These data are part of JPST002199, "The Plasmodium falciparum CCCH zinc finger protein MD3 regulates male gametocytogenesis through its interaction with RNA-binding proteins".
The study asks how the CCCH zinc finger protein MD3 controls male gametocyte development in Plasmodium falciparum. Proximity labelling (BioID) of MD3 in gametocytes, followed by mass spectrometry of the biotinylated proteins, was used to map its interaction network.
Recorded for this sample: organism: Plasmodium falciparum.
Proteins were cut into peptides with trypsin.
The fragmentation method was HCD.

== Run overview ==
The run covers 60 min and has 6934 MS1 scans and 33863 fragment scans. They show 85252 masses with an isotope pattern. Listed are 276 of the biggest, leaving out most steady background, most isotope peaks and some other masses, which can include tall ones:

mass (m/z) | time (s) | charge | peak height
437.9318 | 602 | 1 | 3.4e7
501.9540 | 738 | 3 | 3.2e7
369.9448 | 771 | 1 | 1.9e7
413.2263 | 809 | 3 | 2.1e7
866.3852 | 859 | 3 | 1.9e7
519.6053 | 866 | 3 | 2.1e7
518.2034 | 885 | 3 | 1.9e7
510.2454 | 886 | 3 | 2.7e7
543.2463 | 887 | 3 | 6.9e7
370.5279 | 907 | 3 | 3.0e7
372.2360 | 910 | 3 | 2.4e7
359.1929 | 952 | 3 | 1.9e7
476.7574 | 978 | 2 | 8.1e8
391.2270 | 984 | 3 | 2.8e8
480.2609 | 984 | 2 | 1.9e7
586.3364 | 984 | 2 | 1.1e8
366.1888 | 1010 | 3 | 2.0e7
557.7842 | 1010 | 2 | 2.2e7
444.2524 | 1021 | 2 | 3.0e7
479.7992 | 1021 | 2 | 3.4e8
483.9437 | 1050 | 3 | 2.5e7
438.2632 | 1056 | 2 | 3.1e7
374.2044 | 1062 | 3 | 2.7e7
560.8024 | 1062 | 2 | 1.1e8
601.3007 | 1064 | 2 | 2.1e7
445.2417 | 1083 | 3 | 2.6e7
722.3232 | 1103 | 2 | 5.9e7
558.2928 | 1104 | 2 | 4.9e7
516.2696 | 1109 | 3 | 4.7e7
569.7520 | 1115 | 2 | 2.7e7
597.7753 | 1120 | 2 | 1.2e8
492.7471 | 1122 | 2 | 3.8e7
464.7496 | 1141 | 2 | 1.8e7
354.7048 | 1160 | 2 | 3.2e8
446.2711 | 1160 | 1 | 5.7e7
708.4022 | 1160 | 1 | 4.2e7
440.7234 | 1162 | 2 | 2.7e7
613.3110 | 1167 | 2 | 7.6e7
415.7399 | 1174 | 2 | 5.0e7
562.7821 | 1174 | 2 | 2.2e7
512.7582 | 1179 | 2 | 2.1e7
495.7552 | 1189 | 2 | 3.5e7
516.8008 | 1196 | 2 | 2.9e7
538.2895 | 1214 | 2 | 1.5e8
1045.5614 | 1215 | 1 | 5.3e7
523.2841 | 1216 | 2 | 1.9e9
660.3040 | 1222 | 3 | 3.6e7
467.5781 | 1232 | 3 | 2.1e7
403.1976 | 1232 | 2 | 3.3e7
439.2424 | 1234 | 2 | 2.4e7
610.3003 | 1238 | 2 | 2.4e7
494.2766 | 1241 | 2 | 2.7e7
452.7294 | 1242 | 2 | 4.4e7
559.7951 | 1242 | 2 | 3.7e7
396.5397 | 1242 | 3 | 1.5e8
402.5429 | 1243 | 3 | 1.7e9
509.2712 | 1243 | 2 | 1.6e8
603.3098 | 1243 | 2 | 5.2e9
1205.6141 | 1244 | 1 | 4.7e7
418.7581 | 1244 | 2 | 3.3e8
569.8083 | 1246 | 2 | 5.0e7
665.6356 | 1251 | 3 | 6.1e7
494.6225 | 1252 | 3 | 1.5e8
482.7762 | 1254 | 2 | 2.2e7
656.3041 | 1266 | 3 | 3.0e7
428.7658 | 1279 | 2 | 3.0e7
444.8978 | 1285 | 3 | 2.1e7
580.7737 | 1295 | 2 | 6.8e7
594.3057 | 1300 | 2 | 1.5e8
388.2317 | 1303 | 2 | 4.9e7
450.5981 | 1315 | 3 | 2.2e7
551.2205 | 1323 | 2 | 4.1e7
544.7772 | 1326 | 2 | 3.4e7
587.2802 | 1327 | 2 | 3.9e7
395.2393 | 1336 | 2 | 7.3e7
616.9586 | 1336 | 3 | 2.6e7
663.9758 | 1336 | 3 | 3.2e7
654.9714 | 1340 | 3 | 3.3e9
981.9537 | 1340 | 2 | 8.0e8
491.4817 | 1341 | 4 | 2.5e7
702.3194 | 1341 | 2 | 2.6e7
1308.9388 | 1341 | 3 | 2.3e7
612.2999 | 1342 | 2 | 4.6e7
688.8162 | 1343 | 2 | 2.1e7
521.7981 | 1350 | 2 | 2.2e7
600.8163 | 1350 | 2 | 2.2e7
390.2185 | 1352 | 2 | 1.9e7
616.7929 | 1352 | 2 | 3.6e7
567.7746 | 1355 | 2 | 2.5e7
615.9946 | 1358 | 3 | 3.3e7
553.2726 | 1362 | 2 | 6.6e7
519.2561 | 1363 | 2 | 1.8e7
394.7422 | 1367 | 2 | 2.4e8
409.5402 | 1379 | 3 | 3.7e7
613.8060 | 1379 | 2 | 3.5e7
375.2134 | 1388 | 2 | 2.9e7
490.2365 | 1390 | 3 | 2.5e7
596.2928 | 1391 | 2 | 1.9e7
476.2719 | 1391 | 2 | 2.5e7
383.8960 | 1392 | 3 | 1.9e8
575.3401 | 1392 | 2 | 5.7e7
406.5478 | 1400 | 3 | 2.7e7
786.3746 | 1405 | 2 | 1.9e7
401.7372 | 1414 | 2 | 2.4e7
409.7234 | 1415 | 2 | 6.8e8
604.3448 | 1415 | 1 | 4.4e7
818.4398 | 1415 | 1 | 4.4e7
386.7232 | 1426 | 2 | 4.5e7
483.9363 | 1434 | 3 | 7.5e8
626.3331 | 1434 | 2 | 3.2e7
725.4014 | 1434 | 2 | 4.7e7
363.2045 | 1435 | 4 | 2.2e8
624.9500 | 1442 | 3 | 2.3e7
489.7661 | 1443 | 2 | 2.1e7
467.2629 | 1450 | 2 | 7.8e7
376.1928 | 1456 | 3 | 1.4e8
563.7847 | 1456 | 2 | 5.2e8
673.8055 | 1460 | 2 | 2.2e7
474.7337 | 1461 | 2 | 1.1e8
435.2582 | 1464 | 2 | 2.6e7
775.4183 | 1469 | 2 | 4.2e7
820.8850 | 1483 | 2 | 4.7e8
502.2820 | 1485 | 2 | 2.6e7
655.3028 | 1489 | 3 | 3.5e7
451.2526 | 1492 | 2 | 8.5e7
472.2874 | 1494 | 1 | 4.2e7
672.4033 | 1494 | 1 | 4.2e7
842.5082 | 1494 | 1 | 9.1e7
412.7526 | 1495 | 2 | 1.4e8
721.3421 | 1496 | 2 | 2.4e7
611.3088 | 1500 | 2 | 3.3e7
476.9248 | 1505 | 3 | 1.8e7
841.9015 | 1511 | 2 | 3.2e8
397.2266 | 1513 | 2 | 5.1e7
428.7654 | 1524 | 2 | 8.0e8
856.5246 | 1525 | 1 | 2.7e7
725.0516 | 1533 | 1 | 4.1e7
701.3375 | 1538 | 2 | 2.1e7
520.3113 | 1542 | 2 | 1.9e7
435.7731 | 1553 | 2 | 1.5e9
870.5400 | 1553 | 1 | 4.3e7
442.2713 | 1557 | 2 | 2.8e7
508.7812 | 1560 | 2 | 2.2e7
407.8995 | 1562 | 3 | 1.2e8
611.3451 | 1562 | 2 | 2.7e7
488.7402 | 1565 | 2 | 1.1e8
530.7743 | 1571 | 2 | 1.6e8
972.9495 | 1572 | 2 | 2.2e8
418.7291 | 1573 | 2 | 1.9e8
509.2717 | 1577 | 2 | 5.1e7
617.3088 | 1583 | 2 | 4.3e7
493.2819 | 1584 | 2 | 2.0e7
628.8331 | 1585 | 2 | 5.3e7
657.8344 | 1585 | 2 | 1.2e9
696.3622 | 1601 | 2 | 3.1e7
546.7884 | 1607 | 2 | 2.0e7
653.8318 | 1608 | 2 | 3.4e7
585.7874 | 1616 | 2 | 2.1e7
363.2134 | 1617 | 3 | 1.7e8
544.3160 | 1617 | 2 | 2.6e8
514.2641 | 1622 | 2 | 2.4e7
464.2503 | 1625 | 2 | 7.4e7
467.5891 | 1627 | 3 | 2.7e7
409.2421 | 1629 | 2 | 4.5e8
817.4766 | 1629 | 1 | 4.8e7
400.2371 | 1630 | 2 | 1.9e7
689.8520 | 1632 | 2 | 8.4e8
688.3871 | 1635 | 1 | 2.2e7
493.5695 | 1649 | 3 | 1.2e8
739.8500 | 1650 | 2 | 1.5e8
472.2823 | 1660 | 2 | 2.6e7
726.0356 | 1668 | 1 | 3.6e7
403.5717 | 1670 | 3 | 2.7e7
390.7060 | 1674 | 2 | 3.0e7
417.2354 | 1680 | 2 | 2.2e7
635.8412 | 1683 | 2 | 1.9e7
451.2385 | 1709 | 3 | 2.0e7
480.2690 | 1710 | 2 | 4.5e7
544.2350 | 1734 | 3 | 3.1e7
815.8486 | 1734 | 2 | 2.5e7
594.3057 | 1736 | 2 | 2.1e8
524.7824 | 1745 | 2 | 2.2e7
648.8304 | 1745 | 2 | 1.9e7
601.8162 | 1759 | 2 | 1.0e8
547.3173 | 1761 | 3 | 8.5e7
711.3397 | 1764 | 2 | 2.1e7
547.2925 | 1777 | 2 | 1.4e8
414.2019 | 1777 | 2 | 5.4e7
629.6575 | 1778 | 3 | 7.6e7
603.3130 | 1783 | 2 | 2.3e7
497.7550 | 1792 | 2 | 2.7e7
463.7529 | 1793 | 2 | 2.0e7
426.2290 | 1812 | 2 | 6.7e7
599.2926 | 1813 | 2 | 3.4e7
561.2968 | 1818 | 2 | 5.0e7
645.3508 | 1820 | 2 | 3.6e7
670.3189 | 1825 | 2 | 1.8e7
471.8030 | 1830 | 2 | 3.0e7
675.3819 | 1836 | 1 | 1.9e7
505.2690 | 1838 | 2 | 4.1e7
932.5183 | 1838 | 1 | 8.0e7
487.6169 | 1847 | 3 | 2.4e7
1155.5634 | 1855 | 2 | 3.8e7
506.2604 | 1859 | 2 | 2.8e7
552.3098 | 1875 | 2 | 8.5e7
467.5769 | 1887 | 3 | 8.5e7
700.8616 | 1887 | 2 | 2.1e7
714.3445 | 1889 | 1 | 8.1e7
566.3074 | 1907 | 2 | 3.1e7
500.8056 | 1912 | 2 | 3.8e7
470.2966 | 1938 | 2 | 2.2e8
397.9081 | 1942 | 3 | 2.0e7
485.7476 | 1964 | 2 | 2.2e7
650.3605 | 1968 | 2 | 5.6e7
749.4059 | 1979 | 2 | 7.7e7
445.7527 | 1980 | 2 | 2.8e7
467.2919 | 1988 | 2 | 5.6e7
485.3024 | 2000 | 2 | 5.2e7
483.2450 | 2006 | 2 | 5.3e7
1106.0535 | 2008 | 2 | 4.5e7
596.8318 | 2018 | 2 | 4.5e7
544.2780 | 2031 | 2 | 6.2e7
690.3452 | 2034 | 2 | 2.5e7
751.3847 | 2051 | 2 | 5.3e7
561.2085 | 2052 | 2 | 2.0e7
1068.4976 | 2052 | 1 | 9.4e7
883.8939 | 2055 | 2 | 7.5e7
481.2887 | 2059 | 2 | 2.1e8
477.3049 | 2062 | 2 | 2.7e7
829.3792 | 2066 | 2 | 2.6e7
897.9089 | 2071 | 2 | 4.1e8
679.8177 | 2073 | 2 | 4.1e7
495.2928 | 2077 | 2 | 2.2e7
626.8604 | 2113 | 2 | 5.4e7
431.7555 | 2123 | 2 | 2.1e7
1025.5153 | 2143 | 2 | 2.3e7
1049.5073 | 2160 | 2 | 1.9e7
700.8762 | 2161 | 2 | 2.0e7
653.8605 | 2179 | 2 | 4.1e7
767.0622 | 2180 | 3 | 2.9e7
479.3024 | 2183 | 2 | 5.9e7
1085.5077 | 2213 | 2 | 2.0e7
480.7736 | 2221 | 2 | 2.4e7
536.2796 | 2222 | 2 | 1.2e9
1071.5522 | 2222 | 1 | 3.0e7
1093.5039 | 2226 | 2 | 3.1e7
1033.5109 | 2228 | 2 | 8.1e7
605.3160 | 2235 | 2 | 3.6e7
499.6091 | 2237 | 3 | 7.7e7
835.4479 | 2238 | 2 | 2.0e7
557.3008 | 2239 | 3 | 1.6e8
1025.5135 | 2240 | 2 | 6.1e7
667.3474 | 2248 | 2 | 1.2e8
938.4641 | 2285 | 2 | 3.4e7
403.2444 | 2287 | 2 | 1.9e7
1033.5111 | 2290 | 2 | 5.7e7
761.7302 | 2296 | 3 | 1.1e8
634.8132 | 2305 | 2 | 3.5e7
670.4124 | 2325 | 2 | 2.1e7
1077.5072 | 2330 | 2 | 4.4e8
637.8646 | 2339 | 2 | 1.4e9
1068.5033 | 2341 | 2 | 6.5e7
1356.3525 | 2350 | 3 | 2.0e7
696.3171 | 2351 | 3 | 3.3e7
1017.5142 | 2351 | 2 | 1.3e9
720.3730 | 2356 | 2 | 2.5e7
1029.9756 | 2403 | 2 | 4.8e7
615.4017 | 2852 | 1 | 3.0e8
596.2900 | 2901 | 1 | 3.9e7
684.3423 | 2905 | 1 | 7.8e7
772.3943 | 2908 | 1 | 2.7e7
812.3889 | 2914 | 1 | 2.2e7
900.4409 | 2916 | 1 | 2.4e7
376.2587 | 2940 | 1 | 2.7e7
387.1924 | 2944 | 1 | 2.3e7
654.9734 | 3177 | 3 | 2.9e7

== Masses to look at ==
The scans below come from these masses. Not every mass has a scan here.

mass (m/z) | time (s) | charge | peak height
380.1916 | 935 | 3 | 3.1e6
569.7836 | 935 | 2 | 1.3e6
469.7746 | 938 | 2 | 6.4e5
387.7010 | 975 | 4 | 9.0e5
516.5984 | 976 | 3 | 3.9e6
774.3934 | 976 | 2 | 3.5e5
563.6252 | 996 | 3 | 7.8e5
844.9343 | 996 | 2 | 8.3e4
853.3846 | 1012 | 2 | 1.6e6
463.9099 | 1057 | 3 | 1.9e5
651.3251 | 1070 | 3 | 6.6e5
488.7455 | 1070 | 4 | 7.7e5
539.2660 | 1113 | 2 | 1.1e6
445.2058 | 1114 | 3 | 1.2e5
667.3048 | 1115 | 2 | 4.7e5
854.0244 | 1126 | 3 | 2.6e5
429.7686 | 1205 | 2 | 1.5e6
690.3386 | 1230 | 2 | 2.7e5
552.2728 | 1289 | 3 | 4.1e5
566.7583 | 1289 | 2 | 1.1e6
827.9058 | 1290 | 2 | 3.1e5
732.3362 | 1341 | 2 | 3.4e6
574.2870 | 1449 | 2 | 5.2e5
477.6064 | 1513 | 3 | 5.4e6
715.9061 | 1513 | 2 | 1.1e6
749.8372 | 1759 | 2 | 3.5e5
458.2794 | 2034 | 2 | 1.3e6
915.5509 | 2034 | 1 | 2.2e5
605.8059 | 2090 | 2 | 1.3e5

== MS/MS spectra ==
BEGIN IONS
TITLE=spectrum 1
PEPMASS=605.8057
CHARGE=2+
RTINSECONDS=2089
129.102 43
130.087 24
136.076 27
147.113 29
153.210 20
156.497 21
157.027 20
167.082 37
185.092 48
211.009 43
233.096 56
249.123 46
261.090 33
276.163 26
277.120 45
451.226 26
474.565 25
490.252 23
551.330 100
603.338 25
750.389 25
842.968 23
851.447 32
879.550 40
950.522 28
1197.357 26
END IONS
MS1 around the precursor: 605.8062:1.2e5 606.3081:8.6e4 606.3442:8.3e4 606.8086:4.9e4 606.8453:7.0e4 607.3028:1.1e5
Labelled peaks: 147.113 [y1 +K], 490.252 [y4 +DVE], 603.338 [y5 +I], 851.447 [y7 +TF], 950.522 [y8 +V], 261.090 [b2 +EM], 129.102 [y1-H2O], 130.087 [y1-NH3], 233.096 [a2]
Rank 1: EMVTFIDVEK, very high

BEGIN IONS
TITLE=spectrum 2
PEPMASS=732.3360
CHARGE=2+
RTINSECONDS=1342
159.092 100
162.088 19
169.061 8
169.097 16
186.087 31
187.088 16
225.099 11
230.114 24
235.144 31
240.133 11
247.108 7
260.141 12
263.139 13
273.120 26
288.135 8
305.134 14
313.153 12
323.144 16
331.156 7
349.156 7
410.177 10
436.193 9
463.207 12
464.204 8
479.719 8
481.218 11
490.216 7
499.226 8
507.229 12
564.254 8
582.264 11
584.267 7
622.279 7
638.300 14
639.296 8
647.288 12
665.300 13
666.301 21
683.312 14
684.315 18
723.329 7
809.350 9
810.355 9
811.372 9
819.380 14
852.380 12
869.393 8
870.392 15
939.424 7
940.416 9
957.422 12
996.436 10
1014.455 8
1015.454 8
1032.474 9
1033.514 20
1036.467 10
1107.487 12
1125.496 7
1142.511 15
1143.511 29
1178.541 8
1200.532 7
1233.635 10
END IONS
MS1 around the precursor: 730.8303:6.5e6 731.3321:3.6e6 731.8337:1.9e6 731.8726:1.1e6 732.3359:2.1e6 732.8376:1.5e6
Labelled peaks: 507.229 [y4], 1036.467 [y9], 1178.541 [y11 +AA], 638.300 [y12^2+ +P], 723.329 [precursor-H2O^2+]
Rank 1: STPAATEEAVMNDK, moderate

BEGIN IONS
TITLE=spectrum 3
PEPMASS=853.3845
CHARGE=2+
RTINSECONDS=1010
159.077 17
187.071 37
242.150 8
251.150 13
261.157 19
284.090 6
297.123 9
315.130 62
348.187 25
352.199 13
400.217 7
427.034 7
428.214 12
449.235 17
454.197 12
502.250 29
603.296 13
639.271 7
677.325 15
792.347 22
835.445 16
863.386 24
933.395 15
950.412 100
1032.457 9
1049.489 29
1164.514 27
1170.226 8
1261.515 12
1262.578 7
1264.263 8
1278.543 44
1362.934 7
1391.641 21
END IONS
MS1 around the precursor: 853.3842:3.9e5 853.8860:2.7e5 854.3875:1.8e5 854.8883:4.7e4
Labelled peaks: 261.157 [y2 +NK], 348.187 [y3 +S], 449.235 [y4 +T], 677.325 [y6 +NN], 792.347 [y7 +D], 863.386 [y8 +A], 950.412 [y9 +S], 1049.489 [y10 +V], 1164.514 [y11 +D], 1278.543 [y12 +N], 1391.641 [y13 +L], 187.071 [b2 +GE], 315.130 [b3 +Q], 428.214 [b4 +L], 933.395 [y9-NH3], 1032.457 [y10-NH3], 297.123 [b3-H2O], 639.271 [b6-H2O], 159.077 [a2], 400.217 [a4], 242.150 [internal-QL]
Rank 1: GEQLNDVSADNNTSNK, very high

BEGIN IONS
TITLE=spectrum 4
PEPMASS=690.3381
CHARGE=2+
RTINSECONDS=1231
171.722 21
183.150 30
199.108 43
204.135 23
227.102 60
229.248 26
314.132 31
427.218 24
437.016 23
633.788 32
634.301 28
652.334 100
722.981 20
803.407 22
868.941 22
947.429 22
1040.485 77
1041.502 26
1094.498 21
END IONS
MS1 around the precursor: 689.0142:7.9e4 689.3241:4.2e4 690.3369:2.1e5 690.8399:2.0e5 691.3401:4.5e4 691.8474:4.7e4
Labelled peaks: 204.135 [y2 +GK], 652.334 [y6], 1040.485 [y10], 633.788 [y12^2+ +PE], 427.218 [b4], 183.150 [a2], 199.108 [internal-PE-CO], 227.102 [internal-PE], 314.132 [internal-PES]
Rank 1: LPESATEPSYTGK, high

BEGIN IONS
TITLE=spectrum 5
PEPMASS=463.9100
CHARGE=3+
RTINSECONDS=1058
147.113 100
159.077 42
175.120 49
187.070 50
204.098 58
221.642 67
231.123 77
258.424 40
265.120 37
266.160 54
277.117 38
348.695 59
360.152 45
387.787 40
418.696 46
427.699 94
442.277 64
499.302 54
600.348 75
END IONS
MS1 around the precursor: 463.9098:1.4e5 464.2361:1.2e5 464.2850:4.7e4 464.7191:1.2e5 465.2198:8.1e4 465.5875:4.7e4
Labelled peaks: 175.120 [y1 +R], 442.277 [y4 +PVA], 221.642 [y4^2+], 499.302 [y5 +G], 600.348 [y6 +T], 187.070 [b2 +GE], 159.077 [a2]
Rank 1: GEM[+15.9949]KGSAITGPVAR, high

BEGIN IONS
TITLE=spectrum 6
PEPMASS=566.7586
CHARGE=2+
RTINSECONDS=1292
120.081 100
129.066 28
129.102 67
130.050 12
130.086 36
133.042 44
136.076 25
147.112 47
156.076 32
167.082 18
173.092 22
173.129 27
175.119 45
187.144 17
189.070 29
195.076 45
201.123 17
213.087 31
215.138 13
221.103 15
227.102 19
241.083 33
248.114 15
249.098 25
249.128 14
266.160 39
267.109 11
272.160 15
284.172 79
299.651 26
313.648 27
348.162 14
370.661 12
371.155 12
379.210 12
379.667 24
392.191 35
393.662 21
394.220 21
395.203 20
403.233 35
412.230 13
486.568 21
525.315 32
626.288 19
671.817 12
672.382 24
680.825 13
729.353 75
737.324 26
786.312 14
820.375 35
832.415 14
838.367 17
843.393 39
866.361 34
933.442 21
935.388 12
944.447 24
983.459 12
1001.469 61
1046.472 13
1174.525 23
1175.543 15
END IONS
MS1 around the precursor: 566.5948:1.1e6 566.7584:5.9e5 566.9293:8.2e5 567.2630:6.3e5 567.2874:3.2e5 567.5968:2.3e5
Labelled peaks: 175.119 [y1 +R], 403.233 [y3 +VE], 729.353 [y5 +YY], 843.393 [y6 +N], 944.447 [y7 +T], 1001.469 [y8 +G], 189.070 [b2 +MG], 983.459 [y8-H2O], 136.076 [imm. Y]
Rank 1: MGTNYYVER, very high

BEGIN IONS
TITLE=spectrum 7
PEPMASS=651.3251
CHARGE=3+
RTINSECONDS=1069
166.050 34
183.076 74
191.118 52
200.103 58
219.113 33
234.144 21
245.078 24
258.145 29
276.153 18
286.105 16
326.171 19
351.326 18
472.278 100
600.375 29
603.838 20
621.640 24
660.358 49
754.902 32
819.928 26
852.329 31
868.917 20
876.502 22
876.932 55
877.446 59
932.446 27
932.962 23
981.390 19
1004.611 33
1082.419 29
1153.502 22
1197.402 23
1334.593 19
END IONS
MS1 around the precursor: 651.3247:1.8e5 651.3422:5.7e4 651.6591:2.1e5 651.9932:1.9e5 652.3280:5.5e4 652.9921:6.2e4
Labelled peaks: 276.153 [y2 +EK], 472.278 [y4 +PV], 600.375 [y5 +K], 876.502 [y7 +YI], 1004.611 [y8 +K], 603.838 [y10^2+ +SD], 754.902 [y13^2+ +SNT], 876.932 [y15^2+ +DE], 200.103 [b2 +AQ], 258.145 [y2-H2O], 932.446 [y16-NH3^2+], 183.076 [b2-NH3], 1334.593 [b12-H2O], 245.078 [internal-DE], 326.171 [internal-PVE]
Rank 1: AQDESNTSDKYIKPVEK, very high

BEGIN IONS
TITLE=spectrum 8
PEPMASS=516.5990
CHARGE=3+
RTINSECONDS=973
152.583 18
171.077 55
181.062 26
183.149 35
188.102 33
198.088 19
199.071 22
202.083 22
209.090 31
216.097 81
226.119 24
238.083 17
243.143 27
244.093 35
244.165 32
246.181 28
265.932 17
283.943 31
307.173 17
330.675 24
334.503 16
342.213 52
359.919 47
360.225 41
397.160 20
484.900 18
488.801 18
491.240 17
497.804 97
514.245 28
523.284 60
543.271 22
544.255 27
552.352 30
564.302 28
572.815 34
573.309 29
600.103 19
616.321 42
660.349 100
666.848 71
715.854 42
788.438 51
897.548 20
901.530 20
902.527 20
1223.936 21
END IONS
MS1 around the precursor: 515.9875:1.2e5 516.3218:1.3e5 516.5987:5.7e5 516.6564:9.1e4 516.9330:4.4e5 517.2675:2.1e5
Labelled peaks: 246.181 [y2 +VK], 360.225 [y3 +N], 523.284 [y4 +Y], 660.349 [y5 +H], 330.675 [y5^2+], 788.438 [y6 +K], 901.530 [y7 +L], 572.815 [y9^2+ +NE], 616.321 [y10^2+ +S], 666.848 [y11^2+ +T], 216.097 [b2 +TN], 342.213 [y3-H2O], 564.302 [y9-NH3^2+], 198.088 [b2-H2O], 199.071 [b2-NH3], 188.102 [a2], 202.083 [internal-SN], 244.093 [internal-NE], 543.271 [internal-KHYN], 902.527 [y7 M+1]
Rank 1: TNTSNELKHYNVK, very high

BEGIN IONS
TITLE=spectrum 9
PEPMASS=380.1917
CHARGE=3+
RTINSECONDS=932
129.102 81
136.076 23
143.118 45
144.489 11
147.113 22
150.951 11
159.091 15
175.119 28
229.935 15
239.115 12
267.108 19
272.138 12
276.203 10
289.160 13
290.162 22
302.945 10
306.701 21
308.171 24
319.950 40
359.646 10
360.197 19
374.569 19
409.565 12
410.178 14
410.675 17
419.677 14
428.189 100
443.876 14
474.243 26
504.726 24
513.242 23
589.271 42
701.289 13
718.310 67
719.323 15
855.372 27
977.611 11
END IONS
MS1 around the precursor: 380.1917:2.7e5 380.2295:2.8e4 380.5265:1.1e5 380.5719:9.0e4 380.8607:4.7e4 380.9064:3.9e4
Labelled peaks: 175.119 [y1 +R], 289.160 [y2 +N], 360.197 [y3 +A], 474.243 [y4 +N], 589.271 [y5 +D], 718.310 [y6 +E], 855.372 [y7 +H], 428.189 [y7^2+], 513.242 [y9^2+ +GI], 272.138 [y2-NH3], 701.289 [y6-NH3], 419.677 [y7-NH3^2+], 504.726 [y9-NH3^2+], 143.118 [a2], 239.115 [internal-HE-CO], 267.108 [internal-HE], 308.171 [internal-GIH]
Rank 1: LGIHEDNANR, very high

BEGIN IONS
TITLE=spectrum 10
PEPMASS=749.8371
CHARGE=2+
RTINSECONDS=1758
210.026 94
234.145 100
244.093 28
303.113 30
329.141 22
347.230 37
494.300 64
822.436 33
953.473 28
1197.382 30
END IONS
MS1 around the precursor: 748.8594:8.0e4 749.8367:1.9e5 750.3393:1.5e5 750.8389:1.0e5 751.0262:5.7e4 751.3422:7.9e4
Labelled peaks: 234.145 [y2 +SK], 347.230 [y3 +I], 494.300 [y4 +F], 822.436 [y7 +NDV], 953.473 [y8 +M], 303.113 [b3 +MGN], 244.093 [internal-NE]
Rank 1: MGNENMNDVFISK, very high

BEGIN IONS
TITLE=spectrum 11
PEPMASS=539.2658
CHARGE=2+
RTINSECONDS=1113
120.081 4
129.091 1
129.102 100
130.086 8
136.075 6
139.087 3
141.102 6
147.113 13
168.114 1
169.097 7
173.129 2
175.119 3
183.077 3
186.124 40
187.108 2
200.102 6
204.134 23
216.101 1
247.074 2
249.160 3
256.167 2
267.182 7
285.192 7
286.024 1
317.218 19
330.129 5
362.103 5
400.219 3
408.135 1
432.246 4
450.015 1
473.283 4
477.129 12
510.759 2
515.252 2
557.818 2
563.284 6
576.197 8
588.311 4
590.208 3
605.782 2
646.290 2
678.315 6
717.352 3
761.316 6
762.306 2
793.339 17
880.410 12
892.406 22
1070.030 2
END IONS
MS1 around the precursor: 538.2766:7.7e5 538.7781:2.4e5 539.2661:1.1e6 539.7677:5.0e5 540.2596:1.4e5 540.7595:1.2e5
Labelled peaks: 147.113 [y1 +K], 204.134 [y2 +G], 317.218 [y3 +I], 432.246 [y4 +D], 563.284 [y5 +M], 678.315 [y6 +D], 793.339 [y7 +D], 892.406 [y8 +V], 510.759 [y9^2+ +K], 186.124 [b2 +GK], 285.192 [b3 +V], 400.219 [b4 +D], 646.290 [b6 +DM], 761.316 [b7 +D], 129.102 [y1-H2O], 130.086 [y1-NH3], 187.108 [y2-NH3], 168.114 [b2-H2O], 169.097 [b2-NH3], 267.182 [b3-H2O], 247.074 [internal-DM], 330.129 [internal-VDD], 362.103 [internal-DDM], 477.129 [internal-DDMD]
Rank 1: GKVDDMDIGK, very high

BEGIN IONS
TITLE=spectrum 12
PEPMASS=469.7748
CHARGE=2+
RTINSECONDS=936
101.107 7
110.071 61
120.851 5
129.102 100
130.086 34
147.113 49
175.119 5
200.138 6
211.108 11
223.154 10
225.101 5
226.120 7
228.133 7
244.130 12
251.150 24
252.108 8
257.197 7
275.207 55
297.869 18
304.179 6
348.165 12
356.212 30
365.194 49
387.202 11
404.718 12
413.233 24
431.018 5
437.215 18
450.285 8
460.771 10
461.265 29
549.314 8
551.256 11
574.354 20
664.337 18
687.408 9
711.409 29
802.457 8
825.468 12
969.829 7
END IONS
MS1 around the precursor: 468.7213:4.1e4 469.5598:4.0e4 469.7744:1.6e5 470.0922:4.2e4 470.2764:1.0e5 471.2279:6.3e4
Labelled peaks: 147.113 [y1 +K], 275.207 [y2 +K], 461.265 [y4 +AD], 574.354 [y5 +L], 711.409 [y6 +H], 356.212 [y6^2+], 825.468 [y7 +N], 413.233 [y7^2+], 228.133 [b2 +IN], 365.194 [b3 +H], 549.314 [b5 +LA], 664.337 [b6 +D], 129.102 [y1-H2O], 130.086 [y1-NH3], 257.197 [y2-H2O], 404.718 [y7-NH3^2+], 211.108 [b2-NH3], 348.165 [b3-NH3], 200.138 [a2], 460.771 [precursor-H2O^2+], 223.154 [internal-HL-CO], 244.130 [internal-DK], 251.150 [internal-HL], 252.108 [internal-NH], 437.215 [internal-HLAD], 101.107 [imm. K], 110.071 [imm. H]
Rank 1: INHLADKK, very high

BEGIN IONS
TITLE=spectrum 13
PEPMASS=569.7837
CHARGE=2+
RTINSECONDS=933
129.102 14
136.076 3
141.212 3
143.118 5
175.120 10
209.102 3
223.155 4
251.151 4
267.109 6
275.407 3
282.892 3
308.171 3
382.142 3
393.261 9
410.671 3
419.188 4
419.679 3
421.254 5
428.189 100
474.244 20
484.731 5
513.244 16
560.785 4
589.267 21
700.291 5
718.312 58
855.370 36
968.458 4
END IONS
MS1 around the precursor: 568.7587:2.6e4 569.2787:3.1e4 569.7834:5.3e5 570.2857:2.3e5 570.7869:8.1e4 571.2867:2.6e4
The same neutral mass as scan 9, at another charge and at about the same time. Recurring here: that scan's y1, y4, y5, y6, y7, y7^2+ and y9^2+.
Labelled peaks: 175.120 [y1 +R], 474.244 [y4 +NAN], 589.267 [y5 +D], 718.312 [y6 +E], 855.370 [y7 +H], 428.189 [y7^2+], 968.458 [y8 +I], 484.731 [y8^2+], 513.244 [y9^2+ +G], 421.254 [b4], 700.291 [y6-H2O], 419.188 [y7-H2O^2+], 419.679 [y7-NH3^2+], 143.118 [a2], 393.261 [a4], 560.785 [precursor-H2O^2+], 223.155 [internal-IH-CO], 251.151 [internal-IH], 267.109 [internal-HE], 308.171 [internal-GIH]
Rank 1: LGIHEDNANR, very high

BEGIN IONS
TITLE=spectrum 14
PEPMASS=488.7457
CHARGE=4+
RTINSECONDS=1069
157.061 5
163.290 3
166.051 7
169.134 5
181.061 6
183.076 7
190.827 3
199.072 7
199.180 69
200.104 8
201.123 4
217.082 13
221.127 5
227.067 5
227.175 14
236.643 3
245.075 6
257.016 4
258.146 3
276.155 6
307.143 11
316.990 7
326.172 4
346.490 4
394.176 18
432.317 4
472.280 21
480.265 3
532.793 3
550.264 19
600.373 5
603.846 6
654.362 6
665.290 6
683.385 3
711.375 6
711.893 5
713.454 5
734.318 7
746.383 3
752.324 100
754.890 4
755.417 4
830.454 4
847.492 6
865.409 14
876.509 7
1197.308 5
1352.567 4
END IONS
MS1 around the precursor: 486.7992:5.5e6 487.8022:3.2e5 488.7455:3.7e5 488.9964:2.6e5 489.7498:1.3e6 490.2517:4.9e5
The same neutral mass as scan 7, in a different charge state and at about the same time. The peaks in common include that scan's b2, y2, y4, y5, y7, y10^2+ and y13^2+.
Labelled peaks: 276.155 [y2 +EK], 472.280 [y4 +PV], 236.643 [y4^2+], 600.373 [y5 +K], 713.454 [y6 +I], 876.509 [y7 +Y], 603.846 [y10^2+ +SDK], 654.362 [y11^2+ +T], 711.375 [y12^2+ +N], 754.890 [y13^2+ +S], 200.104 [b2 +AQ], 258.146 [y2-H2O], 746.383 [y13-NH3^2+], 183.076 [b2-NH3]
Rank 1: AQDESNTSDKYIKPVEK, very high

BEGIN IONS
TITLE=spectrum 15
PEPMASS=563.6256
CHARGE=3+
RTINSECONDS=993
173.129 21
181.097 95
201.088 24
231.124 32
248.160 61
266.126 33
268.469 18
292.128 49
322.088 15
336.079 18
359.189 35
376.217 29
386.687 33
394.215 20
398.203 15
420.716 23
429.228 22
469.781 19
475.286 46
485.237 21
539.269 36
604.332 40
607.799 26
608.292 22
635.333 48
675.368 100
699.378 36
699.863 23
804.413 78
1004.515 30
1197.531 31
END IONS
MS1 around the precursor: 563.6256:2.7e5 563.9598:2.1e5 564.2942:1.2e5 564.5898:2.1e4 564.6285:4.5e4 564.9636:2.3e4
Labelled peaks: 248.160 [y2 +TK], 376.217 [y3 +Q], 475.286 [y4 +V], 604.332 [y5 +E], 675.368 [y6 +A], 804.413 [y7 +E], 1004.515 [y9 +SL], 635.333 [y11^2+ +HQ], 699.378 [y12^2+ +K], 292.128 [b2 +YQ], 386.687 [b6^2+], 607.799 [b10^2+], 359.189 [y3-NH3], 539.269 [b4-H2O], 1197.531 [b10-NH3], 201.088 [internal-EA], 266.126 [internal-HQ]
Rank 1: YQKHQSLEAEVQTK, very high

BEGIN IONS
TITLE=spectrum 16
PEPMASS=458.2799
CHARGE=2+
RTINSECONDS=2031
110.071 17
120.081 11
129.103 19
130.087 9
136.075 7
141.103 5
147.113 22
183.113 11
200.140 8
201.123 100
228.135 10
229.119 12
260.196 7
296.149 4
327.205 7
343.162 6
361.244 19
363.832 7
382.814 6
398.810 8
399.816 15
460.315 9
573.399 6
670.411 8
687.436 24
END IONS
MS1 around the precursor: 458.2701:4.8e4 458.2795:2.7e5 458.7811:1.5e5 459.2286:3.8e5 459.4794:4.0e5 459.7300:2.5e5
Labelled peaks: 147.113 [y1 +K], 260.196 [y2 +L], 361.244 [y3 +T], 460.315 [y4 +V], 573.399 [y5 +L], 687.436 [y6 +N], 229.119 [b2 +DL], 343.162 [b3 +N], 129.103 [y1-H2O], 130.087 [y1-NH3], 670.411 [y6-NH3], 201.123 [a2], 200.140 [internal-LN-CO], 228.135 [internal-LN], 327.205 [internal-NLV]
Rank 1: DLNLVTLK, high

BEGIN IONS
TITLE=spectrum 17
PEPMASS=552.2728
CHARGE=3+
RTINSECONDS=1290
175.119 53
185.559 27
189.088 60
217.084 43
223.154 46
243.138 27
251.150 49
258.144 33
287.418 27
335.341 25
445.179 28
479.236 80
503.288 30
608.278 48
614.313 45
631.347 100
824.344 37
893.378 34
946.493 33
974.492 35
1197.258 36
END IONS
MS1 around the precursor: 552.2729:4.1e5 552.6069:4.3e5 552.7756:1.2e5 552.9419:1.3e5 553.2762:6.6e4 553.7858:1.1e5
Labelled peaks: 503.288 [y4], 631.347 [y5 +Q], 946.493 [y8 +DSI], 251.150 [b2 +HI], 479.236 [b4 +NN], 608.278 [b5 +E], 824.344 [b7 +TD], 243.138 [y4-H2O^2+], 614.313 [y5-NH3], 893.378 [b8-H2O], 223.154 [a2], 189.088 [internal-TD-CO], 217.084 [internal-TD]
Rank 1: HINNETDSIQENLK, very high

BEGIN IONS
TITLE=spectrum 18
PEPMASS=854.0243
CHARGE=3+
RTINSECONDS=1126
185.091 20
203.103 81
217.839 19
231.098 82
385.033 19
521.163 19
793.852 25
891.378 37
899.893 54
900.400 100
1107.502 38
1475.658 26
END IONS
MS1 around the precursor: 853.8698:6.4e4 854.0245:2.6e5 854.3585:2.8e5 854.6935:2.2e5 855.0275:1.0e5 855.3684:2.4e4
Labelled peaks: 1107.502 [y9], 793.852 [y13^2+], 899.893 [y15^2+ +PD], 231.098 [b2 +TE], 891.378 [y15-NH3^2+], 203.103 [a2], 185.091 [internal-SP], 900.400 [y15^2+ M+1]
Rank 1: TEENNSSPDNNNHNENNNDFIK, low

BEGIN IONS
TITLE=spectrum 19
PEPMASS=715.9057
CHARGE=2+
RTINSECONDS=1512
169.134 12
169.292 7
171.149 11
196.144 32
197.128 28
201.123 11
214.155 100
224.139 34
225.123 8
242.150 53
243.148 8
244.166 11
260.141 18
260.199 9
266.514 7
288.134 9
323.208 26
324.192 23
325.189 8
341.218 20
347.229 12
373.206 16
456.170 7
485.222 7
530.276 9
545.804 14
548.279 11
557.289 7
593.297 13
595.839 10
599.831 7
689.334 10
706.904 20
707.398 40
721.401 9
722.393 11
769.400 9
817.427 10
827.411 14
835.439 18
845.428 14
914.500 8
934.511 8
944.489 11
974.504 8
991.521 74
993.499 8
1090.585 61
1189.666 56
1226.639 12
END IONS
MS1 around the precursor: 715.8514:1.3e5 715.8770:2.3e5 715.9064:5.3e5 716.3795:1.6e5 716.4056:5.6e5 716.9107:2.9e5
Labelled peaks: 347.229 [y3 +TVK], 593.297 [y5 +MD], 721.401 [y6 +K], 835.439 [y7 +N], 934.511 [y8 +V], 991.521 [y9 +G], 1090.585 [y10 +V], 545.804 [y10^2+], 1189.666 [y11 +V], 242.150 [b2 +QI], 341.218 [b3 +V], 817.427 [y7-H2O], 974.504 [y9-NH3], 224.139 [b2-H2O], 225.123 [b2-NH3], 323.208 [b3-H2O], 324.192 [b3-NH3], 214.155 [a2], 706.904 [precursor-H2O^2+], 707.398 [precursor-NH3^2+], 201.123 [internal-TV], 260.141 [internal-KM]
Rank 1: QIVVGVNKMDTVK, very high

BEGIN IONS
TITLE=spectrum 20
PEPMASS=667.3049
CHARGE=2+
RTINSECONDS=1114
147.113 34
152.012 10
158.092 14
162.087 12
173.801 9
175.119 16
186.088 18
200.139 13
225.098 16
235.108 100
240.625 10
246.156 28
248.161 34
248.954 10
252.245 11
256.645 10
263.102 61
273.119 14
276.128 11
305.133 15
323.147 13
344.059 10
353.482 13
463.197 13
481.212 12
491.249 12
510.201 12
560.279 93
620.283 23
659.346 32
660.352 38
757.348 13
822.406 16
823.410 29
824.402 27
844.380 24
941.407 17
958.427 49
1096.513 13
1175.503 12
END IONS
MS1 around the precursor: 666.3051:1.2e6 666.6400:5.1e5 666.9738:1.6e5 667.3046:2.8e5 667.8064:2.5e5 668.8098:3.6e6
Labelled peaks: 147.113 [y1 +K], 248.161 [y2 +T], 491.249 [y4 +NE], 620.283 [y5 +E], 757.348 [y6 +H], 844.380 [y7 +S], 958.427 [y8 +N], 263.102 [b2 +DF], 941.407 [y8-NH3], 235.108 [a2]
Rank 1: DFINSHENETK, very high

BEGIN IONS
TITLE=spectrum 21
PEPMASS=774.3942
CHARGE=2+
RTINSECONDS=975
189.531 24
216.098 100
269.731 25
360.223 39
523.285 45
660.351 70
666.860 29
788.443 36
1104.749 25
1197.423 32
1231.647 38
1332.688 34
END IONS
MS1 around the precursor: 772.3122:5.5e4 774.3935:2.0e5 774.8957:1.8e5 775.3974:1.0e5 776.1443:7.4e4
The same neutral mass as scan 8, in a different charge state and at about the same time. Shared peaks include that scan's b2, y3, y4, y5, y6 and y11^2+.
Labelled peaks: 360.223 [y3 +NVK], 523.285 [y4 +Y], 660.351 [y5 +H], 788.443 [y6 +K], 1231.647 [y10], 1332.688 [y11 +T], 666.860 [y11^2+], 216.098 [b2 +TN]
Rank 1: TNTSNELKHYNVK, very high

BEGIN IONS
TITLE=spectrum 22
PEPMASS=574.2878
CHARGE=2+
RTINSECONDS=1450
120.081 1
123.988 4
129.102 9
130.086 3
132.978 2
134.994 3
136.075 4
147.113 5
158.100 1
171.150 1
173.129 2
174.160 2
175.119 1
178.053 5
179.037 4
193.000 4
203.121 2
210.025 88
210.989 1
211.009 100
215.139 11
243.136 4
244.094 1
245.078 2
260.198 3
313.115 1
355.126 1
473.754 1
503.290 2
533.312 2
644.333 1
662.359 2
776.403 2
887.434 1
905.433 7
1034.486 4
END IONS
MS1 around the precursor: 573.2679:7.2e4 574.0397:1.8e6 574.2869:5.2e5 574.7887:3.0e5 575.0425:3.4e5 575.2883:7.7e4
Labelled peaks: 147.113 [y1 +K], 260.198 [y2 +L], 533.312 [y4 +C[+57.0215]I], 662.359 [y5 +E], 776.403 [y6 +N], 905.433 [y7 +E], 1034.486 [y8 +E], 243.136 [b2 +LE], 129.102 [y1-H2O], 130.086 [y1-NH3], 644.333 [y5-H2O], 887.434 [y7-H2O], 215.139 [a2]
Rank 1: LEENEC[+57.0215]ILK, very high

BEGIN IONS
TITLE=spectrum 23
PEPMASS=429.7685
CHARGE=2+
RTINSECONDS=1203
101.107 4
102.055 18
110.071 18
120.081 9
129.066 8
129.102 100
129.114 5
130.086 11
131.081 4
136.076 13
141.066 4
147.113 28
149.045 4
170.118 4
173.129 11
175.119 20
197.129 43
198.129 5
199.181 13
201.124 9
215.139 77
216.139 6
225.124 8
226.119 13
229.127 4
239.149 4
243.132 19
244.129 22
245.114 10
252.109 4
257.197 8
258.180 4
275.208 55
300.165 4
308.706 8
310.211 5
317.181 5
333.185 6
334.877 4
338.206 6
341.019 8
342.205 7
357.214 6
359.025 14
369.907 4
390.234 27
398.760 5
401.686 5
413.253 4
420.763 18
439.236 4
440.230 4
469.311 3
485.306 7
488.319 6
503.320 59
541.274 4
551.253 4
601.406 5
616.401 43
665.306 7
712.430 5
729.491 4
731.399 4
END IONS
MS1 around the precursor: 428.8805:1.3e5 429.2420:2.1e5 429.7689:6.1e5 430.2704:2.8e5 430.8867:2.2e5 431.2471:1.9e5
Labelled peaks: 147.113 [y1 +K], 275.208 [y2 +K], 390.234 [y3 +D], 503.320 [y4 +L], 616.401 [y5 +I], 308.706 [y5^2+], 729.491 [y6 +L], 243.132 [b2 +EL], 469.311 [b4 +IL], 712.430 [b6 +DK], 129.102 [y1-H2O], 130.086 [y1-NH3], 257.197 [y2-H2O], 258.180 [y2-NH3], 485.306 [y4-H2O], 225.124 [b2-H2O], 338.206 [b3-H2O], 102.055 [a1], 215.139 [a2], 420.763 [precursor-H2O^2+], 244.129 [internal-DK], 342.205 [internal-ILD], 357.214 [internal-LDK], 101.107 [imm. K]
Rank 1: ELILDKK, high

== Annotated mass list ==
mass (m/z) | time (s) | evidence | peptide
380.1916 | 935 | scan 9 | LGIHEDNANR
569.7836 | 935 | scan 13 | LGIHEDNANR
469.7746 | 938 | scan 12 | INHLADKK
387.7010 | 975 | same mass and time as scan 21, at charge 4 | TNTSNELKHYNVK
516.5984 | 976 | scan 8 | TNTSNELKHYNVK
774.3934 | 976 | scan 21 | TNTSNELKHYNVK
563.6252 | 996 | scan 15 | YQKHQSLEAEVQTK
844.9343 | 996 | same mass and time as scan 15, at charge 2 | YQKHQSLEAEVQTK
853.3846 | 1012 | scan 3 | GEQLNDVSADNNTSNK
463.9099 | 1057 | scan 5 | GEM[+15.9949]KGSAITGPVAR
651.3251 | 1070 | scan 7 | AQDESNTSDKYIKPVEK
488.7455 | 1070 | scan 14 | AQDESNTSDKYIKPVEK
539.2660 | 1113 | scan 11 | GKVDDMDIGK
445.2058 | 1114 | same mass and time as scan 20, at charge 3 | DFINSHENETK
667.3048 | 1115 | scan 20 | DFINSHENETK
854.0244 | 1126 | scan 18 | TEENNSSPDNNNHNENNNDFIK (uncertain)
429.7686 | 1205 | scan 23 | ELILDKK
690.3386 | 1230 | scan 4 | LPESATEPSYTGK
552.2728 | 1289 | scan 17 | HINNETDSIQENLK
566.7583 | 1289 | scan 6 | MGTNYYVER
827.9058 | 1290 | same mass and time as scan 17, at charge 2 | HINNETDSIQENLK
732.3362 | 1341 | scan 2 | STPAATEEAVMNDK (uncertain)
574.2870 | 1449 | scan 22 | LEENEC[+57.0215]ILK
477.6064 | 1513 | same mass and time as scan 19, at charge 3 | QIVVGVNKMDTVK
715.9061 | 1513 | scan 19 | QIVVGVNKMDTVK
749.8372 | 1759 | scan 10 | MGNENMNDVFISK
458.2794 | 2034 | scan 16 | DLNLVTLK
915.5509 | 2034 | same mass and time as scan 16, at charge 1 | DLNLVTLK
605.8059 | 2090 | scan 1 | EMVTFIDVEK